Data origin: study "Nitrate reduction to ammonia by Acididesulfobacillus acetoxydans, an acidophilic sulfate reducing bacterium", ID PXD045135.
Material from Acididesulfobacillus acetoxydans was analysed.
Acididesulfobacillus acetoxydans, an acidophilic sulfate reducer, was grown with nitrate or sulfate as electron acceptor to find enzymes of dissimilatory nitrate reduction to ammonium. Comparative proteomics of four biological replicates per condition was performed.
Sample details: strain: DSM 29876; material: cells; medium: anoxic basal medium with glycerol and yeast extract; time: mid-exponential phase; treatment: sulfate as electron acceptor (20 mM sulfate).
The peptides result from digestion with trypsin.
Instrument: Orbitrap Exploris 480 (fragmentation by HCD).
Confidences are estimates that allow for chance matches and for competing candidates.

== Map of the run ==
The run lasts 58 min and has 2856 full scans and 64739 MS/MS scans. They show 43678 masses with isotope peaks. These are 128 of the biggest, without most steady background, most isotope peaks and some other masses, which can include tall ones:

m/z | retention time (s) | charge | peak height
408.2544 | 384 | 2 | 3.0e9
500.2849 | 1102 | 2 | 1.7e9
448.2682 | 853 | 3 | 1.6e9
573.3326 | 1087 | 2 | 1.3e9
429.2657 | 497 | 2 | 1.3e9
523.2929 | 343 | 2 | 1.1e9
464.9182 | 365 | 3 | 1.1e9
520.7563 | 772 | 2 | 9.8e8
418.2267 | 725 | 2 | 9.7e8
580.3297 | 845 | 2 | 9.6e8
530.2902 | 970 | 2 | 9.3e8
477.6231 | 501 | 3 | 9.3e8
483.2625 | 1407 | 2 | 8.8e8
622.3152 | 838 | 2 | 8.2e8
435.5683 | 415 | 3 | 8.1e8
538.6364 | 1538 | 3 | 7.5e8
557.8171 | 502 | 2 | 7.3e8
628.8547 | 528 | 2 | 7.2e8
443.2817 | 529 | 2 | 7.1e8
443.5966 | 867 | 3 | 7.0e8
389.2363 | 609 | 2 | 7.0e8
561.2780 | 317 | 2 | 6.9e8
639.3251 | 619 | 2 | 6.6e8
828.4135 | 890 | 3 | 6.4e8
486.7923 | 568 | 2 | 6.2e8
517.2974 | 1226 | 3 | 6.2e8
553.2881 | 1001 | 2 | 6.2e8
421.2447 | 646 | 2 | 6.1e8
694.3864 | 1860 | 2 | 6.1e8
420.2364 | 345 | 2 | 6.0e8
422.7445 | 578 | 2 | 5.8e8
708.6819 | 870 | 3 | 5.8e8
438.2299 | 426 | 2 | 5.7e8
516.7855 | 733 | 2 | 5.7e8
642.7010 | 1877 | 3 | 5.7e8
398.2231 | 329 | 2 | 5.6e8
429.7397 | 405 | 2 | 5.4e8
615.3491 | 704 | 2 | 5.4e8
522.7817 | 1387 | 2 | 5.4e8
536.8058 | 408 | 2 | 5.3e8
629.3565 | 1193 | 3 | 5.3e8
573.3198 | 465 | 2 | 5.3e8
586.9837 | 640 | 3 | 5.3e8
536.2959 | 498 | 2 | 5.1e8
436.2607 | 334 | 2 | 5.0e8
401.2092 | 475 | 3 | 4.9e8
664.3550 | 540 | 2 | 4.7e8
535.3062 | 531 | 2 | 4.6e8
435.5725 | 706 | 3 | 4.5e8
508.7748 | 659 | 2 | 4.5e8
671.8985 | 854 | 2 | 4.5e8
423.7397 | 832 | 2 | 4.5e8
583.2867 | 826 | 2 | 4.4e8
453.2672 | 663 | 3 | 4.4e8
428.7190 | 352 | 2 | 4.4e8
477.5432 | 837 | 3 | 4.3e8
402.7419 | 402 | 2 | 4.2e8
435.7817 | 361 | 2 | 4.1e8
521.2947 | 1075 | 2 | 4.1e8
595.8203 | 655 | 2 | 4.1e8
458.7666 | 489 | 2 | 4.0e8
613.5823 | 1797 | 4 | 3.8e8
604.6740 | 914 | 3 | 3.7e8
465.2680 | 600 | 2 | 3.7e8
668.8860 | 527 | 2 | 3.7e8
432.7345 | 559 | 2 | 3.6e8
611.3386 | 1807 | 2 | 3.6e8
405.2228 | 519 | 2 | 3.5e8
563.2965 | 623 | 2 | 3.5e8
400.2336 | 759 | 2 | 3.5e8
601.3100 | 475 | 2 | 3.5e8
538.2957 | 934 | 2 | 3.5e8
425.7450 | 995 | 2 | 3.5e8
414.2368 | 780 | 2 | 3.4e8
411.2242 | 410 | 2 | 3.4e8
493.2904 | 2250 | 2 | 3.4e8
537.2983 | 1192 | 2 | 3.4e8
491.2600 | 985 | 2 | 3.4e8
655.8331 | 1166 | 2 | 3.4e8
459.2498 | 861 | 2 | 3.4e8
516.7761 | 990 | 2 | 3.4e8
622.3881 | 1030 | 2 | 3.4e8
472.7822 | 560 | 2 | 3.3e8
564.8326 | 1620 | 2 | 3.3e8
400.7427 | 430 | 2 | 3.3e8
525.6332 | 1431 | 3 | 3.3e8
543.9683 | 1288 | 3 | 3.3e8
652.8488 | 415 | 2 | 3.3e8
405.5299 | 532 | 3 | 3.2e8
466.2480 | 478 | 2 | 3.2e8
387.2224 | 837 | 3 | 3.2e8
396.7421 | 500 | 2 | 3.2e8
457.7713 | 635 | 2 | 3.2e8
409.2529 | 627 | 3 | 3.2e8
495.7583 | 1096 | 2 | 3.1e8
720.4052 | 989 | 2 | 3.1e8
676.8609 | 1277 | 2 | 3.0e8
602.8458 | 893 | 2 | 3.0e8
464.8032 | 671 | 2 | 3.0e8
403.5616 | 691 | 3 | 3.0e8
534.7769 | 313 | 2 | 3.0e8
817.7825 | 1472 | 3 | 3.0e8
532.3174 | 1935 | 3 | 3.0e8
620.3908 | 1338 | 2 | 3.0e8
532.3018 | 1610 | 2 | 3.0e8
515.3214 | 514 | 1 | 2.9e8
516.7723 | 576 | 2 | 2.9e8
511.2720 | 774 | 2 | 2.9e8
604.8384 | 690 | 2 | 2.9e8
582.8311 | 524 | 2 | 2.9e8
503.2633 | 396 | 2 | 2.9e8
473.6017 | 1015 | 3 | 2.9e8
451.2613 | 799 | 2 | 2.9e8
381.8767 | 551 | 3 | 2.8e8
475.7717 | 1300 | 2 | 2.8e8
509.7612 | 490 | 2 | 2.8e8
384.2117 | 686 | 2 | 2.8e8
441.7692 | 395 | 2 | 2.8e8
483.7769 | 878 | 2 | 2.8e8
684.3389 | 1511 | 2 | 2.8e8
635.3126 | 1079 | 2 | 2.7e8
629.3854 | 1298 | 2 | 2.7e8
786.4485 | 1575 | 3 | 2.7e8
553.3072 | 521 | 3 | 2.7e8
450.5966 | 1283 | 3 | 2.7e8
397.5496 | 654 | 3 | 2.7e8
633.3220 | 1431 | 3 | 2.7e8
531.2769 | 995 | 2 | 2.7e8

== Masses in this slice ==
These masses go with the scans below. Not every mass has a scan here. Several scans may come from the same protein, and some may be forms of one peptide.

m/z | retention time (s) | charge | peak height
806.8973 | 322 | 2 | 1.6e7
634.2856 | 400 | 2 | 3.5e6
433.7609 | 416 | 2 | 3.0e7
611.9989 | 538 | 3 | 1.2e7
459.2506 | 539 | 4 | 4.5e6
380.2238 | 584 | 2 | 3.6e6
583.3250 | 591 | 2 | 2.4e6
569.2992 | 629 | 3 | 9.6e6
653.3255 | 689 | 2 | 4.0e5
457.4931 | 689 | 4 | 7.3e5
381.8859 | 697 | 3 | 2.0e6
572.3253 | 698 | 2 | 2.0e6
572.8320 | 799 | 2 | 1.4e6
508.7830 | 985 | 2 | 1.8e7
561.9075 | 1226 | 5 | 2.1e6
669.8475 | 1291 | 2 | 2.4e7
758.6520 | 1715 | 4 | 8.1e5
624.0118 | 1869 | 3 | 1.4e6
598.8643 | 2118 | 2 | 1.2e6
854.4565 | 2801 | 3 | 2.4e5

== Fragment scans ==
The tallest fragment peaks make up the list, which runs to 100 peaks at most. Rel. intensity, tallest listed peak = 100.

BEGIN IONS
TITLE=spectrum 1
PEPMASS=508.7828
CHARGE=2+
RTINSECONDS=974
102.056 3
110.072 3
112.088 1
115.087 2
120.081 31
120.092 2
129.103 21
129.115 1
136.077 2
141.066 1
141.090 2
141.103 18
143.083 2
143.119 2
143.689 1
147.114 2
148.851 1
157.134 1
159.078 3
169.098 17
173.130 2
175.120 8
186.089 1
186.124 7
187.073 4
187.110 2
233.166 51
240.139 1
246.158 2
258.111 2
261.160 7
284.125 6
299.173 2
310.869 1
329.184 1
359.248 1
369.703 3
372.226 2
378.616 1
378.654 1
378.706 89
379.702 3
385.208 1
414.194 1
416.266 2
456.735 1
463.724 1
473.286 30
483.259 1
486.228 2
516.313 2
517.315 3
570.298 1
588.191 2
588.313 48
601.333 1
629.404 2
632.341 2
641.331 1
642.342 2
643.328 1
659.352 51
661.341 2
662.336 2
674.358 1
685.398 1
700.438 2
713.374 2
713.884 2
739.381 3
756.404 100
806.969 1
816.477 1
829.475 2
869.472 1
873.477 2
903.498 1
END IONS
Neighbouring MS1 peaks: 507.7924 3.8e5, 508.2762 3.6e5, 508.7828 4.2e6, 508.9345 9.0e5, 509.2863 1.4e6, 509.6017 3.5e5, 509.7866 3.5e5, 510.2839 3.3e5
Explained peaks: 175.12 (y1 +R) | 246.16 (y2 +A) | 416.27 (y4 +GI) | 473.29 (y5 +G) | 588.31 (y6 +D) | 659.35 (y7 +A) | 756.40 (y8 +P) | 378.71 (y8^2+) | 261.16 (b2 +FI) | 570.30 (y6-H2O) | 739.38 (y8-NH3) | 369.70 (y8-H2O^2+) | 233.17 (a2) | 141.10 (int. PA-CO) | 159.08 (int. AD-CO) | 169.10 (int. PA) | 187.07 (int. AD) | 284.13 (int. PAD) | 299.17 (int. GGIA) | 112.09 (imm(R-NH3)) | 120.08 (imm(F)) | 129.12 (imm(R))
What it could be: {"FIPADGGIAR": 0.99}
From: CO-methylating acetyl-CoA synthase (DEACI_1304, A0A8S0WGF2)

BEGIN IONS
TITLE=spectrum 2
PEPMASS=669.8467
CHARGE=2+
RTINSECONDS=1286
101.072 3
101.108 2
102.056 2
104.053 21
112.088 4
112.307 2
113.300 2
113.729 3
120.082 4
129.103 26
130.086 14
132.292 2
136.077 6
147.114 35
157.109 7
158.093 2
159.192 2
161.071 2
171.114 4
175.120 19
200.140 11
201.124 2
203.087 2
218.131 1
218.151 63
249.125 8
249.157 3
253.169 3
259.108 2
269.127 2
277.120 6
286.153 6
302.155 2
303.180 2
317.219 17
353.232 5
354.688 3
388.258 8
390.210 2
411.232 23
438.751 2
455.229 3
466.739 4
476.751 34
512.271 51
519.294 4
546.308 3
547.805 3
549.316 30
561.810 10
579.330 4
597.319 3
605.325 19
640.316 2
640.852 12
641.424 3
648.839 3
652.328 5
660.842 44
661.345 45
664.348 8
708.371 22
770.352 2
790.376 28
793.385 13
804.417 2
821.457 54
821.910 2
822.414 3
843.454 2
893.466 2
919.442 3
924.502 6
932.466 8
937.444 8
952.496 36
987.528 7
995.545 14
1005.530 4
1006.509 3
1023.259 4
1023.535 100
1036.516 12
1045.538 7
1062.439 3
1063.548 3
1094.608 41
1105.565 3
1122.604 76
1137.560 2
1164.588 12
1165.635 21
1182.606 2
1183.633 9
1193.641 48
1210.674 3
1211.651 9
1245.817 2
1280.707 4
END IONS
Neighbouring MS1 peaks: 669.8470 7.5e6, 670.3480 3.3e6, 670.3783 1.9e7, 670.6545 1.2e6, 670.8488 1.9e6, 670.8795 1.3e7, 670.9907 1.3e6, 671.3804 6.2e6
Explained peaks: 175.12 (y1 +R) | 303.18 (y2 +Q) | 549.32 (y4 +FV) | 664.35 (y5 +D) | 793.39 (y6 +E) | 605.33 (y9^2+ +FLR) | 277.12 (b2 +EF) | 390.21 (b3 +L) | 546.31 (b4 +R) | 790.38 (b6 +ED) | 937.44 (b7 +F) | 1036.52 (b8 +V) | 1164.59 (b9 +Q) | 157.11 (y1-H2O) | 158.09 (y1-NH3) | 286.15 (y2-NH3) | 932.47 (y7-NH3) | 466.74 (y7-NH3^2+) | 1045.54 (y8-NH3) | 259.11 (b2-H2O) | 919.44 (b7-H2O) | 102.06 (a1) | 249.13 (a2) | 660.84 (p-H2O^2+) | 661.35 (p-NH3^2+) | 101.07 (imm(Q)) | 112.09 (imm(R-NH3)) | 120.08 (imm(F))
What it could be: {"EFLREDFVQR": 0.99}
From: CO-methylating acetyl-CoA synthase (DEACI_1304, A0A8S0WGF2)
Looks chimeric with: RPVPEELMAVAK, charge 2, m/z 670.38; its peaks: 147.11 (y1) | 218.15 (y2) | 317.22 (y3) | 353.23 (b3) | 388.26 (y4) | 579.33 (b5) | 708.37 (b6) | 821.46 (b7) | 952.50 (b8) | 987.53 (y9) | 1023.54 (b9) | 1122.60 (b10) | 1193.64 (b11)

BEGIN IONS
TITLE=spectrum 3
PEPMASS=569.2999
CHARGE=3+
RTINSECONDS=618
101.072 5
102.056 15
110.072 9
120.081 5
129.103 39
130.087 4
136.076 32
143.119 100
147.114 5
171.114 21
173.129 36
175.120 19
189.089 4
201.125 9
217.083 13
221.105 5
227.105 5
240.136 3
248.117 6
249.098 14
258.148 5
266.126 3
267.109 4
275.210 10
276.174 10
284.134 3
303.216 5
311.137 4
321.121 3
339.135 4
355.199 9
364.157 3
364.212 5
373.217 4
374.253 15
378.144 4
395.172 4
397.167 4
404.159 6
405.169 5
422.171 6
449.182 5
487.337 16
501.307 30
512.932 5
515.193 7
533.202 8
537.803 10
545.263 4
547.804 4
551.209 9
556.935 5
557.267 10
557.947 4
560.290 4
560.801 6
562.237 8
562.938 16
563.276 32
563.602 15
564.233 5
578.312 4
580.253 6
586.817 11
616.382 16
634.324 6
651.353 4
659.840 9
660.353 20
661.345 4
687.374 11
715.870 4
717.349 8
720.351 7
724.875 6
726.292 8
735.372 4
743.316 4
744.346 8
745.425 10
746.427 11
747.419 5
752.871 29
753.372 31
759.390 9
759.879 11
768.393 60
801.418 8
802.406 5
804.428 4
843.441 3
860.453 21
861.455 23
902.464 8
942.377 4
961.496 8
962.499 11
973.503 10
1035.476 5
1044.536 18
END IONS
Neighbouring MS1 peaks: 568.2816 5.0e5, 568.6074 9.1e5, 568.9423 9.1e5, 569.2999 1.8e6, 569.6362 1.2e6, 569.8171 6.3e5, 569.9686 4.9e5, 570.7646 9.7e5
Explained peaks: 147.11 (y1 +K) | 275.21 (y2 +K) | 501.31 (y4 +PE) | 687.37 (y6 +GE) | 801.42 (y7 +N) | 902.46 (y8 +T) | 973.50 (y9 +A) | 1044.54 (y10 +A) | 586.82 (y11^2+ +K) | 660.35 (y12^2+ +F) | 724.88 (y13^2+ +E) | 768.39 (y14^2+ +S) | 171.11 (b2 +GI) | 258.15 (b3 +S) | 804.43 (b8) | 129.10 (y1-H2O) | 130.09 (y1-NH3) | 578.31 (y11-NH3^2+) | 651.35 (y12-H2O^2+) | 715.87 (y13-H2O^2+) | 759.39 (y14-H2O^2+) | 759.88 (y14-NH3^2+) | 240.14 (b3-H2O) | 143.12 (a2) | 355.20 (int. PEK) | 102.06 (imm(E)) | 120.08 (imm(F))
What it could be: {"GISEFKAATNGEPEKK": 0.99}
From: Sec-independent protein translocase protein TatA (tatA, A0A8S0W4F2)

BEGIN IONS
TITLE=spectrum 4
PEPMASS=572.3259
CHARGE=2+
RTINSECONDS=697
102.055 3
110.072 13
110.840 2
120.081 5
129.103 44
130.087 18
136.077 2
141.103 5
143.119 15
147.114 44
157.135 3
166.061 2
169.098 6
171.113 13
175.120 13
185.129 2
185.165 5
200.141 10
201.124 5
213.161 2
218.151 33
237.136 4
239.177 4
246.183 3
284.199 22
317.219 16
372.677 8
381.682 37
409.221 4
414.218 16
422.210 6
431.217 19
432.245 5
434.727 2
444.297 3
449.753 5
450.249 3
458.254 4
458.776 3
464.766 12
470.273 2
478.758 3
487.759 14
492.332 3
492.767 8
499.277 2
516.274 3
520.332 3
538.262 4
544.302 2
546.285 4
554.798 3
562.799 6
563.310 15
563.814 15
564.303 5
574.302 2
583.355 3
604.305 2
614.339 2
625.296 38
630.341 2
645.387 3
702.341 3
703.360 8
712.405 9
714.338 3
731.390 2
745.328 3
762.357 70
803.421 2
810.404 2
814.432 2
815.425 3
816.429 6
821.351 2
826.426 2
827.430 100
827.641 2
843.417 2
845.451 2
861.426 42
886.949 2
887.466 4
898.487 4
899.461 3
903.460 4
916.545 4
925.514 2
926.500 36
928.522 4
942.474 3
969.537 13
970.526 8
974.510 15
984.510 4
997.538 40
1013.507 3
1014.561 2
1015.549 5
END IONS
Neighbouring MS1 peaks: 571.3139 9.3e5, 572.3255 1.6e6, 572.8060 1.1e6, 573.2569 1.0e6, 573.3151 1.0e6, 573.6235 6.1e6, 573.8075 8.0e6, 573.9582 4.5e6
Explained peaks: 147.11 (y1 +K) | 218.15 (y2 +A) | 317.22 (y3 +V) | 432.25 (y4 +D) | 803.42 (y7 +EIE) | 185.13 (b2 +IA) | 470.27 (b4 +RE) | 583.36 (b5 +I) | 712.41 (b6 +E) | 827.43 (b7 +D) | 414.22 (b7^2+) | 926.50 (b8 +V) | 997.54 (b9 +A) | 499.28 (b9^2+) | 129.10 (y1-H2O) | 130.09 (y1-NH3) | 200.14 (y2-H2O) | 201.12 (y2-NH3) | 810.40 (b7-NH3) | 157.14 (a2) | 969.54 (a9) | 563.81 (p-NH3^2+) | 102.06 (imm(E))
What it could be: {"IAREIEDVAK": 0.99}
From: Sporulation stage V, protein R (DEACI_1902, A0A8S0W329)

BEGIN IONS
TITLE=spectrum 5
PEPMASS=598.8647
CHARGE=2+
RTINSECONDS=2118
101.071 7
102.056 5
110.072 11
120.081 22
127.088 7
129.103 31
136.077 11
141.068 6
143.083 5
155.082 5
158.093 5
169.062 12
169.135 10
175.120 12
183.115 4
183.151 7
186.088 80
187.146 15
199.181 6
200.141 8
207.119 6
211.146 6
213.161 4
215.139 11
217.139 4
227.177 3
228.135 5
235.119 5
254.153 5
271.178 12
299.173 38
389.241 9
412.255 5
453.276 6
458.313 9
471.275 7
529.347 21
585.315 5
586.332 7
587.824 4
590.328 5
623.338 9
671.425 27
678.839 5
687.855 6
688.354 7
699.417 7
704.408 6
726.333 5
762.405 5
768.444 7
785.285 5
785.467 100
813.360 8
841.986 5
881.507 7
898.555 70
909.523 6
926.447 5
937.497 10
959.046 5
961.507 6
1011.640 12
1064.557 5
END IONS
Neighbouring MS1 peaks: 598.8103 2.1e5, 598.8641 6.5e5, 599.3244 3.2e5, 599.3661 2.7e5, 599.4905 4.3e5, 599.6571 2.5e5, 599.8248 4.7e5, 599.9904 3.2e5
Explained peaks: 175.12 (y1 +R) | 458.31 (y4 +GLL) | 529.35 (y5 +A) | 671.43 (y7 +AA) | 785.47 (y8 +N) | 898.56 (y9 +L) | 1011.64 (y10 +I) | 186.09 (b2 +AN) | 299.17 (b3 +I) | 412.26 (b4 +L) | 909.52 (b10) | 768.44 (y8-NH3) | 169.06 (b2-NH3) | 158.09 (a2) | 271.18 (a3) | 143.08 (int. AA) | 199.18 (int. IL-CO) | 200.14 (int. NI-CO) | 227.18 (int. IL) | 228.14 (int. NI)
What it could be: {"ANILNAAAGLLR": 0.99}
From: Aldehyde dehydrogenase family (DEACI_3490, A0A8S0WA14)

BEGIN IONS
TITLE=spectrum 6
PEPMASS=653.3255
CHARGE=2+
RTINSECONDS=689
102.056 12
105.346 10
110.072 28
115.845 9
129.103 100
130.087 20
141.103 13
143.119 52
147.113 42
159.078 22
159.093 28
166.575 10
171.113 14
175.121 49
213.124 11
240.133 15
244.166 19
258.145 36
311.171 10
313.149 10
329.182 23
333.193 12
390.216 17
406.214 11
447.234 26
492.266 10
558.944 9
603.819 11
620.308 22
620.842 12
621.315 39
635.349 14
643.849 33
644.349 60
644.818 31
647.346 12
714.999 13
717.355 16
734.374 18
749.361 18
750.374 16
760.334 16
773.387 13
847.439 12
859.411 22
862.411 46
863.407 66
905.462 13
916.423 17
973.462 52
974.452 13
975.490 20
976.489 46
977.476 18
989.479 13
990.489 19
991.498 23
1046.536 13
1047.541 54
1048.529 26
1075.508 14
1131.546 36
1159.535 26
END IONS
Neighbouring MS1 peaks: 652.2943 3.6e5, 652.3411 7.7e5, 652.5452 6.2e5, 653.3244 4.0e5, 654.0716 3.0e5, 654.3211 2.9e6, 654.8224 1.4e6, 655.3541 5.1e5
Explained peaks: 147.11 (y1 +K) | 333.19 (y2 +W) | 390.22 (y3 +G) | 447.23 (y4 +G) | 647.35 (y6 +TV) | 760.33 (b7) | 859.41 (b8 +V) | 916.42 (b9 +G) | 973.46 (b10 +G) | 1159.54 (b11 +W) | 129.10 (y1-H2O) | 130.09 (y1-NH3) | 1131.55 (a11) | 644.82 (p-NH3^2+) | 240.13 (int. TVG-H2O) | 258.15 (int. TVG) | 329.18 (int. GATV) | 102.06 (imm(E)) | 159.09 (imm(W))
What it could be: {"MNREGATVGGWK": 0.99}
From: Hydantoinase/oxoprolinase N-terminal region (DEACI_1269, A0A8S0XB04)

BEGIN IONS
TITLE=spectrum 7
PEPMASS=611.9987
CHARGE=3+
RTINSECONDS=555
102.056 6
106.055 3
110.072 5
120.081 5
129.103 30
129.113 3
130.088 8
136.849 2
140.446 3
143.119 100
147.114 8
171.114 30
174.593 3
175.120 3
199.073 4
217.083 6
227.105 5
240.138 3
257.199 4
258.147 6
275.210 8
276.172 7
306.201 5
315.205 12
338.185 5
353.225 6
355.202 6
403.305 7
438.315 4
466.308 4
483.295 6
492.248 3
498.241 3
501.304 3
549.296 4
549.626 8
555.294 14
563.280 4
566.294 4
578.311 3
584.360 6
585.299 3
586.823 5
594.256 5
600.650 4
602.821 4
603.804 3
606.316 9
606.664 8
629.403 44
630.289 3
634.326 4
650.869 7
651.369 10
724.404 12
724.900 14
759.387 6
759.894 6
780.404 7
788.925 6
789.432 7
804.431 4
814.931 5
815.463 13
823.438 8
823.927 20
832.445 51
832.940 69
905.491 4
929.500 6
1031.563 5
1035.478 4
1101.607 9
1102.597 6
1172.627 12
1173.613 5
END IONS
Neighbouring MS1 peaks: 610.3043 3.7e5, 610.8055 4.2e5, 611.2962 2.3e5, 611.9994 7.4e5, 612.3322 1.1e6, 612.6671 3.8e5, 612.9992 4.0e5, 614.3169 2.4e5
Relative to scan 3, the neutral mass is about 128.10 Da heavier. Shared peaks include scan 3's b2, b3, b8, y1 and y2. Shifted by that mass, divided by the ion's charge: that scan's y4 to 629.40 (y5 here), y6 to 815.46 (y7 here), y9 to 1101.61 (y10 here), y10 to 1172.63 (y11 here), y11^2+ to 650.87 (y12^2+ here).
Explained peaks: 147.11 (y1 +K) | 275.21 (y2 +K) | 403.31 (y3 +K) | 629.40 (y5 +PE) | 315.21 (y5^2+) | 815.46 (y7 +GE) | 1101.61 (y10 +ATN) | 1172.63 (y11 +A) | 586.82 (y11^2+) | 650.87 (y12^2+ +K) | 724.40 (y13^2+ +F) | 788.93 (y14^2+ +E) | 832.45 (y15^2+ +S) | 555.29 (y15^3+) | 171.11 (b2 +GI) | 258.15 (b3 +S) | 804.43 (b8) | 129.10 (y1-H2O) | 130.09 (y1-NH3) | 257.20 (y2-H2O) | 306.20 (y5-H2O^2+) | 578.31 (y11-NH3^2+) | 780.40 (y14-NH3^2+) | 823.44 (y15-H2O^2+) | 823.93 (y15-NH3^2+) | 240.14 (b3-H2O) | 143.12 (a2) | 606.32 (p-NH3^3+) | 199.07 (int. SE-H2O) | 217.08 (int. SE) | 227.11 (int. EP) | 276.17 (int. FK) | 355.20 (int. PEK) | 483.30 (int. PEKK) | 492.25 (int. SEFK) | 102.06 (imm(E)) | 120.08 (imm(F)) | 651.37 (y12^2+ isotope) | 724.90 (y13^2+ isotope) | 789.43 (y14^2+ isotope) | 832.94 (y15^2+ isotope)
What it could be: {"GISEFKAATNGEPEKKK": 0.99}
From: Sec-independent protein translocase protein TatA (tatA, A0A8S0W4F2)

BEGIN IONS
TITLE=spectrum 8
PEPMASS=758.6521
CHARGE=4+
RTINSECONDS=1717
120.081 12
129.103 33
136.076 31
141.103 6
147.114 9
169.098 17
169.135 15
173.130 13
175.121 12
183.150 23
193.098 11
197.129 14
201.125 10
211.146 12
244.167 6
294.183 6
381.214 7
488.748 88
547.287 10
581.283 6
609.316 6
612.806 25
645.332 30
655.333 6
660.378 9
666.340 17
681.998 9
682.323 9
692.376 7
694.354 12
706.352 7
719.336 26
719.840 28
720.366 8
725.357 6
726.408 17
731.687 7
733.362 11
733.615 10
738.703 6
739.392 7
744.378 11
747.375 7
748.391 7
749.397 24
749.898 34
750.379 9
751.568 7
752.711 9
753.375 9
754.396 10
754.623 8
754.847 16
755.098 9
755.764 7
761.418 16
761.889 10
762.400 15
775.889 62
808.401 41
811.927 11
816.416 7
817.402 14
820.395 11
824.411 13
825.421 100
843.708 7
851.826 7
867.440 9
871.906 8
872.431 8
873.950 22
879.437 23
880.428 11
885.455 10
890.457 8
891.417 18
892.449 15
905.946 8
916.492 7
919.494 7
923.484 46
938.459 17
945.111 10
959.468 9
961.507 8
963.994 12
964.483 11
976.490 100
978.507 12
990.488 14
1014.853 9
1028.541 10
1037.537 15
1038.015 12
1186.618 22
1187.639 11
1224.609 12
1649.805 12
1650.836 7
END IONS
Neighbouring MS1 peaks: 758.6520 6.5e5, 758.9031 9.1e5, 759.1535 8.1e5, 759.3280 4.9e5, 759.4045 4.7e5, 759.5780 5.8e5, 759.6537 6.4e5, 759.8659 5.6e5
Explained peaks: 175.12 (y1 +R) | 645.33 (y6) | 808.40 (y7 +Y) | 879.44 (y8 +A) | 976.49 (y9 +P) | 488.75 (y9^2+) | 1186.62 (y11 +PL) | 719.34 (b13^2+) | 775.89 (b14^2+ +I) | 825.42 (b15^2+ +V) | 873.95 (b16^2+ +P) | 923.48 (b17^2+ +V) | 1028.54 (b19^2+ +PL) | 959.47 (y9-NH3) | 744.38 (b7-H2O) | 816.42 (b15-H2O^2+) | 754.40 (p-NH3^4+) | 141.10 (int. PA-CO) | 169.10 (int. PA) | 169.14 (int. VP-CO) | 183.15 (int. PL-CO) | 197.13 (int. VP) | 211.15 (int. PL) | 294.18 (int. PVP) | 120.08 (imm(F)) | 136.08 (imm(Y)) | 719.84 (b13^2+ isotope)
What it could be: {"AYAAQKEGRFDAEIVPVPLPAYGQGVER": 0.90}
From: Acetyl-CoA acetyltransferase (DEACI_1577, A0A8S0WG65)

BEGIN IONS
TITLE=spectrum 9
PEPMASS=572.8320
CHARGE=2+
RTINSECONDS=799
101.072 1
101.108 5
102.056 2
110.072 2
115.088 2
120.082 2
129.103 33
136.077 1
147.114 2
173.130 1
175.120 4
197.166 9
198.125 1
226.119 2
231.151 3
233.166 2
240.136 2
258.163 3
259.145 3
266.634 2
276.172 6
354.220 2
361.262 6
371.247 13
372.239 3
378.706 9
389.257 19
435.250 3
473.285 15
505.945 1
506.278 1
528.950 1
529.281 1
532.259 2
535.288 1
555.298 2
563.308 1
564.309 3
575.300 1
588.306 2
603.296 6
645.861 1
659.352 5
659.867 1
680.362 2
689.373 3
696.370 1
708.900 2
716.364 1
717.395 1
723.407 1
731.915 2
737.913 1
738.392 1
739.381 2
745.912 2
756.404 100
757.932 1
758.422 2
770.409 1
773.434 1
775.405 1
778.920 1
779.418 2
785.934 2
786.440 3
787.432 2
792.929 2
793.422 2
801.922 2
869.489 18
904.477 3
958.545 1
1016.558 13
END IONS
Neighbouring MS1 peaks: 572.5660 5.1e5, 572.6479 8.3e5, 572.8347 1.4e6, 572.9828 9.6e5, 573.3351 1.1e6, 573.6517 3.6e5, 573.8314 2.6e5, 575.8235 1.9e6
Relative to scan 1, the neutral mass is about 128.10 Da heavier. The peaks in common include that scan's y1, y5, y7, y8 and y8^2+. Moved by the same mass: scan 1's b2 to 389.26 (b3 here).
Explained peaks: 175.12 (y1 +R) | 473.29 (y5) | 659.35 (y7 +AD) | 756.40 (y8 +P) | 378.71 (y8^2+) | 869.49 (y9 +I) | 435.25 (y9^2+) | 1016.56 (y10 +F) | 276.17 (b2 +KF) | 389.26 (b3 +I) | 738.39 (y8-H2O) | 739.38 (y8-NH3) | 258.16 (b2-H2O) | 259.15 (b2-NH3) | 371.25 (b3-H2O) | 101.11 (a1) | 361.26 (a3) | 120.08 (imm(F))
What it could be: {"KFIPADGGIAR": 0.99}
From: CO-methylating acetyl-CoA synthase (DEACI_1304, A0A8S0WGF2)

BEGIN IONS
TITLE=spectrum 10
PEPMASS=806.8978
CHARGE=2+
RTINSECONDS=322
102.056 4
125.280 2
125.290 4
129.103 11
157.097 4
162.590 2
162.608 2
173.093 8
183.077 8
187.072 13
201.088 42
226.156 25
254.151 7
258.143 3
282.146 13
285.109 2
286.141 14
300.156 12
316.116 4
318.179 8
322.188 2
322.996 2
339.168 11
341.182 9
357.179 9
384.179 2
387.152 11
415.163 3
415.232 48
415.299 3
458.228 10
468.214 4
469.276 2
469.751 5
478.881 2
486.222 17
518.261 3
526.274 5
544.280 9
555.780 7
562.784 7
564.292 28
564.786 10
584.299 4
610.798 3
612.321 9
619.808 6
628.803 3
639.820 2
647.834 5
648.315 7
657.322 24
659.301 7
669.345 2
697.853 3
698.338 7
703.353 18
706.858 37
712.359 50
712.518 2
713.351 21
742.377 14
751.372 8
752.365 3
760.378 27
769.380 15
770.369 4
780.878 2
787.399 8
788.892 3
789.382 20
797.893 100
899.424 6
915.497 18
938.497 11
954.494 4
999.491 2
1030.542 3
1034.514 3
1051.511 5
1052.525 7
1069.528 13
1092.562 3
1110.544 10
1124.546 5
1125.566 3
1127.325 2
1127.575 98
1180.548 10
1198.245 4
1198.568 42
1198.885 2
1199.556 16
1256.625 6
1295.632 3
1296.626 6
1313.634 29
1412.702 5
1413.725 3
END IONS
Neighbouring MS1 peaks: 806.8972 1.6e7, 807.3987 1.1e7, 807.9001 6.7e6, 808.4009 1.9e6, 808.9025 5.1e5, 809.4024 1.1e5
Explained peaks: 318.18 (y3 +KNG) | 415.23 (y4 +P) | 544.28 (y5 +E) | 659.30 (y6 +D) | 787.40 (y7 +K) | 915.50 (y8 +K) | 1127.58 (y10 +PD) | 564.29 (y10^2+) | 1256.63 (y11 +E) | 1313.63 (y12 +G) | 657.32 (y12^2+) | 1412.70 (y13 +V) | 706.86 (y13^2+) | 742.38 (y14^2+ +A) | 201.09 (b2 +EA) | 300.16 (b3 +V) | 357.18 (b4 +G) | 486.22 (b5 +E) | 954.49 (b9) | 1069.53 (b10 +D) | 1198.57 (b11 +E) | 1295.63 (b12 +P) | 648.32 (b12^2+) | 712.36 (b13^2+ +K) | 769.38 (b14^2+ +N) | 770.37 (y7-NH3) | 1110.54 (y10-NH3) | 555.78 (y10-NH3^2+) | 619.81 (y11-H2O^2+) | 1296.63 (y12-NH3) | 697.85 (y13-H2O^2+) | 698.34 (y13-NH3^2+) | 183.08 (b2-H2O) | 282.15 (b3-H2O) | 339.17 (b4-H2O) | 468.21 (b5-H2O) | 1051.51 (b10-H2O) | 1180.55 (b11-H2O) | 703.35 (b13-H2O^2+) | 760.38 (b14-H2O^2+) | 102.06 (a1) | 173.09 (a2) | 458.23 (a5) | 797.89 (p-H2O^2+) | 129.10 (int. VG-CO) | 157.10 (int. VG) | 187.07 (int. GE) | 226.16 (int. PK) | 286.14 (int. VGE) | 341.18 (int. PDK) | 469.28 (int. PDKK) | 713.35 (int. PDKKDE)
What it could be: {"EAVGEPDKKDEPKNG": 0.99}
From: Sec-independent protein translocase protein TatA (tatA, A0A8S0W4F2)

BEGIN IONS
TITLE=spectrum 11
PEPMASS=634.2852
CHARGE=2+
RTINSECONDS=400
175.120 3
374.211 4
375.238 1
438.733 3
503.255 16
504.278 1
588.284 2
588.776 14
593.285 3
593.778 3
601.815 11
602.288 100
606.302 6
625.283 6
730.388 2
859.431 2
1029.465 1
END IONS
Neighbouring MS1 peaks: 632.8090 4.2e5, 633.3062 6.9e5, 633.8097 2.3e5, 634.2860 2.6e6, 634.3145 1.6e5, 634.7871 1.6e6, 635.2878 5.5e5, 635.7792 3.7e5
Explained peaks: 175.12 (y1 +R) | 375.24 (y3 +LS) | 504.28 (y4 +E) | 374.21 (y6^2+ +SR) | 438.73 (y7^2+ +E) | 503.26 (y8^2+ +E) | 730.39 (y6-NH3) | 859.43 (y7-NH3) | 602.29 (p-CH4SO^2+) | 625.28 (p-H2O^2+)
What it could be: {"M[Oxidation]DEESRELSR": 0.99}
From: Sporulation stage V, protein R (DEACI_1902, A0A8S0W329)

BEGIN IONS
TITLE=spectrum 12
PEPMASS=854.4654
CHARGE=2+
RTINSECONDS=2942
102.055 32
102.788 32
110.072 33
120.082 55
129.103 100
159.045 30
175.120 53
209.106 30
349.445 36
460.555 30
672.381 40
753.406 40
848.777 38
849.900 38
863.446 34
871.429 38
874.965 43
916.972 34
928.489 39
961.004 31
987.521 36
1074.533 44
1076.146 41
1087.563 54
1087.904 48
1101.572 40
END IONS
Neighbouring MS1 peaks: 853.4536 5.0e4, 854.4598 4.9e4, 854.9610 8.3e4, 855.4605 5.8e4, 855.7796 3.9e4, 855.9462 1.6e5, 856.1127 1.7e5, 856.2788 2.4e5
Explained peaks: -
What it could be: no reliable match

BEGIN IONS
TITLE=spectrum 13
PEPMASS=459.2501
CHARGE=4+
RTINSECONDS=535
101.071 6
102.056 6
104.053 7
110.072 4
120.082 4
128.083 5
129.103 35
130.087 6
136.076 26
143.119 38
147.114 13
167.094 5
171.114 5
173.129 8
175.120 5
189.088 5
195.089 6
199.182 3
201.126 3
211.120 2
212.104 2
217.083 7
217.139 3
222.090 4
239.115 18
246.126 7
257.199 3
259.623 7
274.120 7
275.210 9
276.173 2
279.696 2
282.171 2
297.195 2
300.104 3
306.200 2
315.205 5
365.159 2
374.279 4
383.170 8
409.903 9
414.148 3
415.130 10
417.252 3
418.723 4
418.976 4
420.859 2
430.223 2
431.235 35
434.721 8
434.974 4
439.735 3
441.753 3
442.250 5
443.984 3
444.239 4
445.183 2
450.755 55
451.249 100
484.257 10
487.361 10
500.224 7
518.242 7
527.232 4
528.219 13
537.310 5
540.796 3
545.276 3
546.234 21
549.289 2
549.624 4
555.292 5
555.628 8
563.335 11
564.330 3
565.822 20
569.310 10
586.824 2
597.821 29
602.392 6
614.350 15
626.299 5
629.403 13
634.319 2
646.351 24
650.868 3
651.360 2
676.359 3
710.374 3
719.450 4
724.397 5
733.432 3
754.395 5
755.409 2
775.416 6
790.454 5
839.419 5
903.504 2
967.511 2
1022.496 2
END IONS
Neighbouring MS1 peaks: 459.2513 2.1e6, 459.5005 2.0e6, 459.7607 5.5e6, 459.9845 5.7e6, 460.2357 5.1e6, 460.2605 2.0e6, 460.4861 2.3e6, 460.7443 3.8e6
Same neutral mass as scan 7, in a different charge state and at about the same time. Shared peaks include that scan's y1, y2, y5, y5^2+, y11^2+, y12^2+, y13^2+ and y15^3+.
Explained peaks: 147.11 (y1 +K) | 275.21 (y2 +K) | 629.40 (y5 +PEK) | 315.21 (y5^2+) | 586.82 (y11^2+) | 650.87 (y12^2+ +K) | 724.40 (y13^2+ +F) | 555.29 (y15^3+ +SE) | 171.11 (b2 +GI) | 129.10 (y1-H2O) | 130.09 (y1-NH3) | 257.20 (y2-H2O) | 306.20 (y5-H2O^2+) | 444.24 (b9-H2O^2+) | 143.12 (a2) | 102.06 (imm(E)) | 120.08 (imm(F)) | 555.63 (y15^3+ isotope)
What it could be: {"GISEFKAATNGEPEKKK": 0.90}
From: Sec-independent protein translocase protein TatA (tatA, A0A8S0W4F2)
Looks chimeric with: THSGYPGGLKEM[Oxidation]PYKR, charge 4, m/z 459.98; its peaks: 175.12 (y1) | 239.12 (b2) | 383.17 (b4) | 546.23 (b5) | 563.34 (y4) | 710.37 (y5) | 839.42 (y6) | 967.51 (y7)

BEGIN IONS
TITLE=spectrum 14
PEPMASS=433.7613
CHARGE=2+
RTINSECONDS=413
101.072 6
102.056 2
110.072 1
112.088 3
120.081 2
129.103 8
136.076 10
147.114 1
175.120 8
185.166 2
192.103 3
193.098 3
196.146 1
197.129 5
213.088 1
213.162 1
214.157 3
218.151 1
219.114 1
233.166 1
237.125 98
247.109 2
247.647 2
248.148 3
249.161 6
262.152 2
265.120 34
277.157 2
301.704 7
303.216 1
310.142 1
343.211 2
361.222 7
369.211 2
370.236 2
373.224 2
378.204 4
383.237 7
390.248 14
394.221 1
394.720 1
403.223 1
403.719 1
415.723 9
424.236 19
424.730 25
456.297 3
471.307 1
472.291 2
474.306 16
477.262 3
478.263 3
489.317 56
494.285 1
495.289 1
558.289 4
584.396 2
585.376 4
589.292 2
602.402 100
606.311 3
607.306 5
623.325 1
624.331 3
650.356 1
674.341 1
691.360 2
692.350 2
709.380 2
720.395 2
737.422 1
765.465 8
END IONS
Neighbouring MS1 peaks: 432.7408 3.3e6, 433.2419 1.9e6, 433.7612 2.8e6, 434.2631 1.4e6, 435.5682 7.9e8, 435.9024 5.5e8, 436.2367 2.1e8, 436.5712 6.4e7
Explained peaks: 147.11 (y1 +K) | 303.22 (y2 +R) | 390.25 (y3 +S) | 489.32 (y4 +V) | 602.40 (y5 +I) | 301.70 (y5^2+) | 765.47 (y6 +Y) | 383.24 (y6^2+) | 265.12 (b2 +TY) | 378.20 (b3 +I) | 129.10 (y1-H2O) | 373.22 (y3-NH3) | 471.31 (y4-H2O) | 472.29 (y4-NH3) | 584.40 (y5-H2O) | 585.38 (y5-NH3) | 247.11 (b2-H2O) | 237.13 (a2) | 185.17 (int. IV-CO) | 213.16 (int. IV) | 249.16 (int. YI-CO) | 277.16 (int. YI) | 343.21 (int. VSR) | 456.30 (int. IVSR) | 112.09 (imm(R-NH3)) | 136.08 (imm(Y))
What it could be: {"TYIVSRK": 0.99}
From: CO-methylating acetyl-CoA synthase (DEACI_1304, A0A8S0WGF2)

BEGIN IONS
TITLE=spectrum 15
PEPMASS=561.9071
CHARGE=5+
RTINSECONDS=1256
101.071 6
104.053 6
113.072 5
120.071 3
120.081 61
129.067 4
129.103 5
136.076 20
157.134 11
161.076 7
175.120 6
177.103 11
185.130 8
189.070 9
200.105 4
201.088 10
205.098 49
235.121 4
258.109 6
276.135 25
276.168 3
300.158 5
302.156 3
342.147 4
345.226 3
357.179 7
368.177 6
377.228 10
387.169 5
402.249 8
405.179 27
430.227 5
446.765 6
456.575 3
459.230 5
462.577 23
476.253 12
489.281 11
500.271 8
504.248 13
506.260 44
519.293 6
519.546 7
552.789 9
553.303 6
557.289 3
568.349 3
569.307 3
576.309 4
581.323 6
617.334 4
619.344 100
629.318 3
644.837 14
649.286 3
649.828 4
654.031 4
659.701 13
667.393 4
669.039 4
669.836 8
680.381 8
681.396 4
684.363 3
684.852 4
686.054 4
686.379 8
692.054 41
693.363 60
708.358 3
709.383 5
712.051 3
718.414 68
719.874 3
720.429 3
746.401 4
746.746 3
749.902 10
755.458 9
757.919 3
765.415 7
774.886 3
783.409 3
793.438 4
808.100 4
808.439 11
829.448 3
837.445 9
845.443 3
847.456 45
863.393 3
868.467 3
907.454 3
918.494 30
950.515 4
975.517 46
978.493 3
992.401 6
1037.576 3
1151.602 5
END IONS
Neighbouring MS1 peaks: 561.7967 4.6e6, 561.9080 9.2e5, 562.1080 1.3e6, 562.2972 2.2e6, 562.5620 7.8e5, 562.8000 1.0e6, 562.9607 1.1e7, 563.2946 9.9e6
Explained peaks: 175.12 (y1 +R) | 345.23 (y3 +LG) | 402.25 (y4 +G) | 489.28 (y5 +S) | 617.33 (y6 +Q) | 553.30 (y11^2+) | 205.10 (b2 +FG) | 177.10 (a2) | 101.07 (imm(Q)) | 104.05 (imm(M)) | 120.08 (imm(F)) | 136.08 (imm(Y))
What it could be: {"FGIIGLNNALPSVAYAPM[Oxidation]GGVKQSGLGR via the M+2 peak": 0.15, "FGIIGLNN[Deamidated]ALPSVAYAPM[Oxidation]GGVKQSGLGR via the M+1 peak": 0.05, "FGIIGLN[Deamidated]NALPSVAYAPM[Oxidation]GGVKQSGLGR via the M+1 peak": 0.05, "anything else": 0.75}
Deamidation and a 13C precursor both add about 1 Da.
From: Aldehyde dehydrogenase family (DEACI_3490, A0A8S0WA14), if the peptide is right

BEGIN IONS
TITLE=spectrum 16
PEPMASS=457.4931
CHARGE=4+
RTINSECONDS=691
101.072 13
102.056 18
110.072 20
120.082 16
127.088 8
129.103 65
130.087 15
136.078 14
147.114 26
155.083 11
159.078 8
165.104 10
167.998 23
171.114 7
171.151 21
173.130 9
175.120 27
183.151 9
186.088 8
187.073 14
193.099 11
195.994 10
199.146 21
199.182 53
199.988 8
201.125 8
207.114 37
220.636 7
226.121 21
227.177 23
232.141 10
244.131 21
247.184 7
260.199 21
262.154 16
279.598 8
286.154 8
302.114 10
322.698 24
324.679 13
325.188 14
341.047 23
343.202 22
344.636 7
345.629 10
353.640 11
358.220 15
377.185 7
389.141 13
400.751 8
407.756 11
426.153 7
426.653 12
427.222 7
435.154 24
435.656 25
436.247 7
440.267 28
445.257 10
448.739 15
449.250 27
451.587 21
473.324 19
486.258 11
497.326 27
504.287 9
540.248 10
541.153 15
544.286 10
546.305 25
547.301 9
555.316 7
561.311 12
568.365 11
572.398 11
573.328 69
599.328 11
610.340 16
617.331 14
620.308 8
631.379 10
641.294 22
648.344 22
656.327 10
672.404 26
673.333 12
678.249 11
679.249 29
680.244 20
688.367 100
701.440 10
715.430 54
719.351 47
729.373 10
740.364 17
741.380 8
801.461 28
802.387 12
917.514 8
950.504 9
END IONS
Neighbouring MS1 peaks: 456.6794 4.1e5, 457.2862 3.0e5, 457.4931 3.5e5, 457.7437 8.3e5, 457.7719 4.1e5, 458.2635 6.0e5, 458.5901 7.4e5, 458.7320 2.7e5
Explained peaks: 175.12 (y1 +R) | 262.15 (y2 +S) | 377.19 (y3 +D) | 540.25 (y4 +Y) | 641.29 (y5 +T) | 740.36 (y6 +V) | 427.22 (y7^2+ +I) | 950.50 (y8 +P) | 486.26 (y13^3+) | 171.11 (b2 +LG) | 102.06 (imm(E)) | 110.07 (imm(H)) | 136.08 (imm(Y))
What it could be: {"LGEAPSHGKPIVTYDSR": 0.90}
From: Sporulation initiation inhibitor protein Soj (DEACI_0443, A0A8S0WL41)

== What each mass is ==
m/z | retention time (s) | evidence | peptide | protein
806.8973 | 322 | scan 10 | EAVGEPDKKDEPKNG | tatA
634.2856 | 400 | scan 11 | M[Oxidation]DEESRELSR | Sporulation stage V, protein R (A0A8S0W329)
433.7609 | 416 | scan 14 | TYIVSRK | CO-methylating acetyl-CoA synthase (A0A8S0WGF2)
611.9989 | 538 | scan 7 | GISEFKAATNGEPEKKK | tatA
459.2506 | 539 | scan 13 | GISEFKAATNGEPEKKK | tatA
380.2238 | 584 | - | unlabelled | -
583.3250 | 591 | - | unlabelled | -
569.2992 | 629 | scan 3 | GISEFKAATNGEPEKK | tatA
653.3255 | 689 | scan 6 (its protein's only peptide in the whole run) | MNREGATVGGWK | Hydantoinase/oxoprolinase N-terminal region (A0A8S0XB04) (rests on one peptide)
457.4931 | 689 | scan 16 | LGEAPSHGKPIVTYDSR | Sporulation initiation inhibitor protein Soj (A0A8S0WL41)
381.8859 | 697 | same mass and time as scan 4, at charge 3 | IAREIEDVAK | Sporulation stage V, protein R (A0A8S0W329)
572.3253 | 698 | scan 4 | IAREIEDVAK | Sporulation stage V, protein R (A0A8S0W329)
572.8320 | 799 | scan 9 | KFIPADGGIAR | CO-methylating acetyl-CoA synthase (A0A8S0WGF2)
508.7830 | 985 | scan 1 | FIPADGGIAR | CO-methylating acetyl-CoA synthase (A0A8S0WGF2)
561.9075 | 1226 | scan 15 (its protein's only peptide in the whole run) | FGIIGLNNALPSVAYAPM[Oxidation]GGVKQSGLGR via the M+2 peak (only a guess) | Aldehyde dehydrogenase family (A0A8S0WA14), if the peptide is right (rests on one peptide)
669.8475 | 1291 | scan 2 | EFLREDFVQR | CO-methylating acetyl-CoA synthase (A0A8S0WGF2)
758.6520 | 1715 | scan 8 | AYAAQKEGRFDAEIVPVPLPAYGQGVER | Acetyl-CoA acetyltransferase (A0A8S0WG65)
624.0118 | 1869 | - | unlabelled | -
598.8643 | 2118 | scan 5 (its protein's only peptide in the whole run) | ANILNAAAGLLR | Aldehyde dehydrogenase family (A0A8S0WA14) (rests on one peptide)
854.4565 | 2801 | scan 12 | unlabelled | -

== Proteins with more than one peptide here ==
- Scans 1, 2, 9 and 14: 4 peptides of CO-methylating acetyl-CoA synthase (DEACI_1304, A0A8S0WGF2). These scans cover residues 647-663 and 673-682 of its 726 residues.
- Scans 3, 7, 10 and 13: 3 peptides of Sec-independent protein translocase protein TatA (tatA, A0A8S0W4F2). These scans cover residues 39-70 of its 70 residues.
- Scans 4 and 11: 2 peptides of Sporulation stage V, protein R (DEACI_1902, A0A8S0W329). These scans cover residues 1-20 of its 456 residues.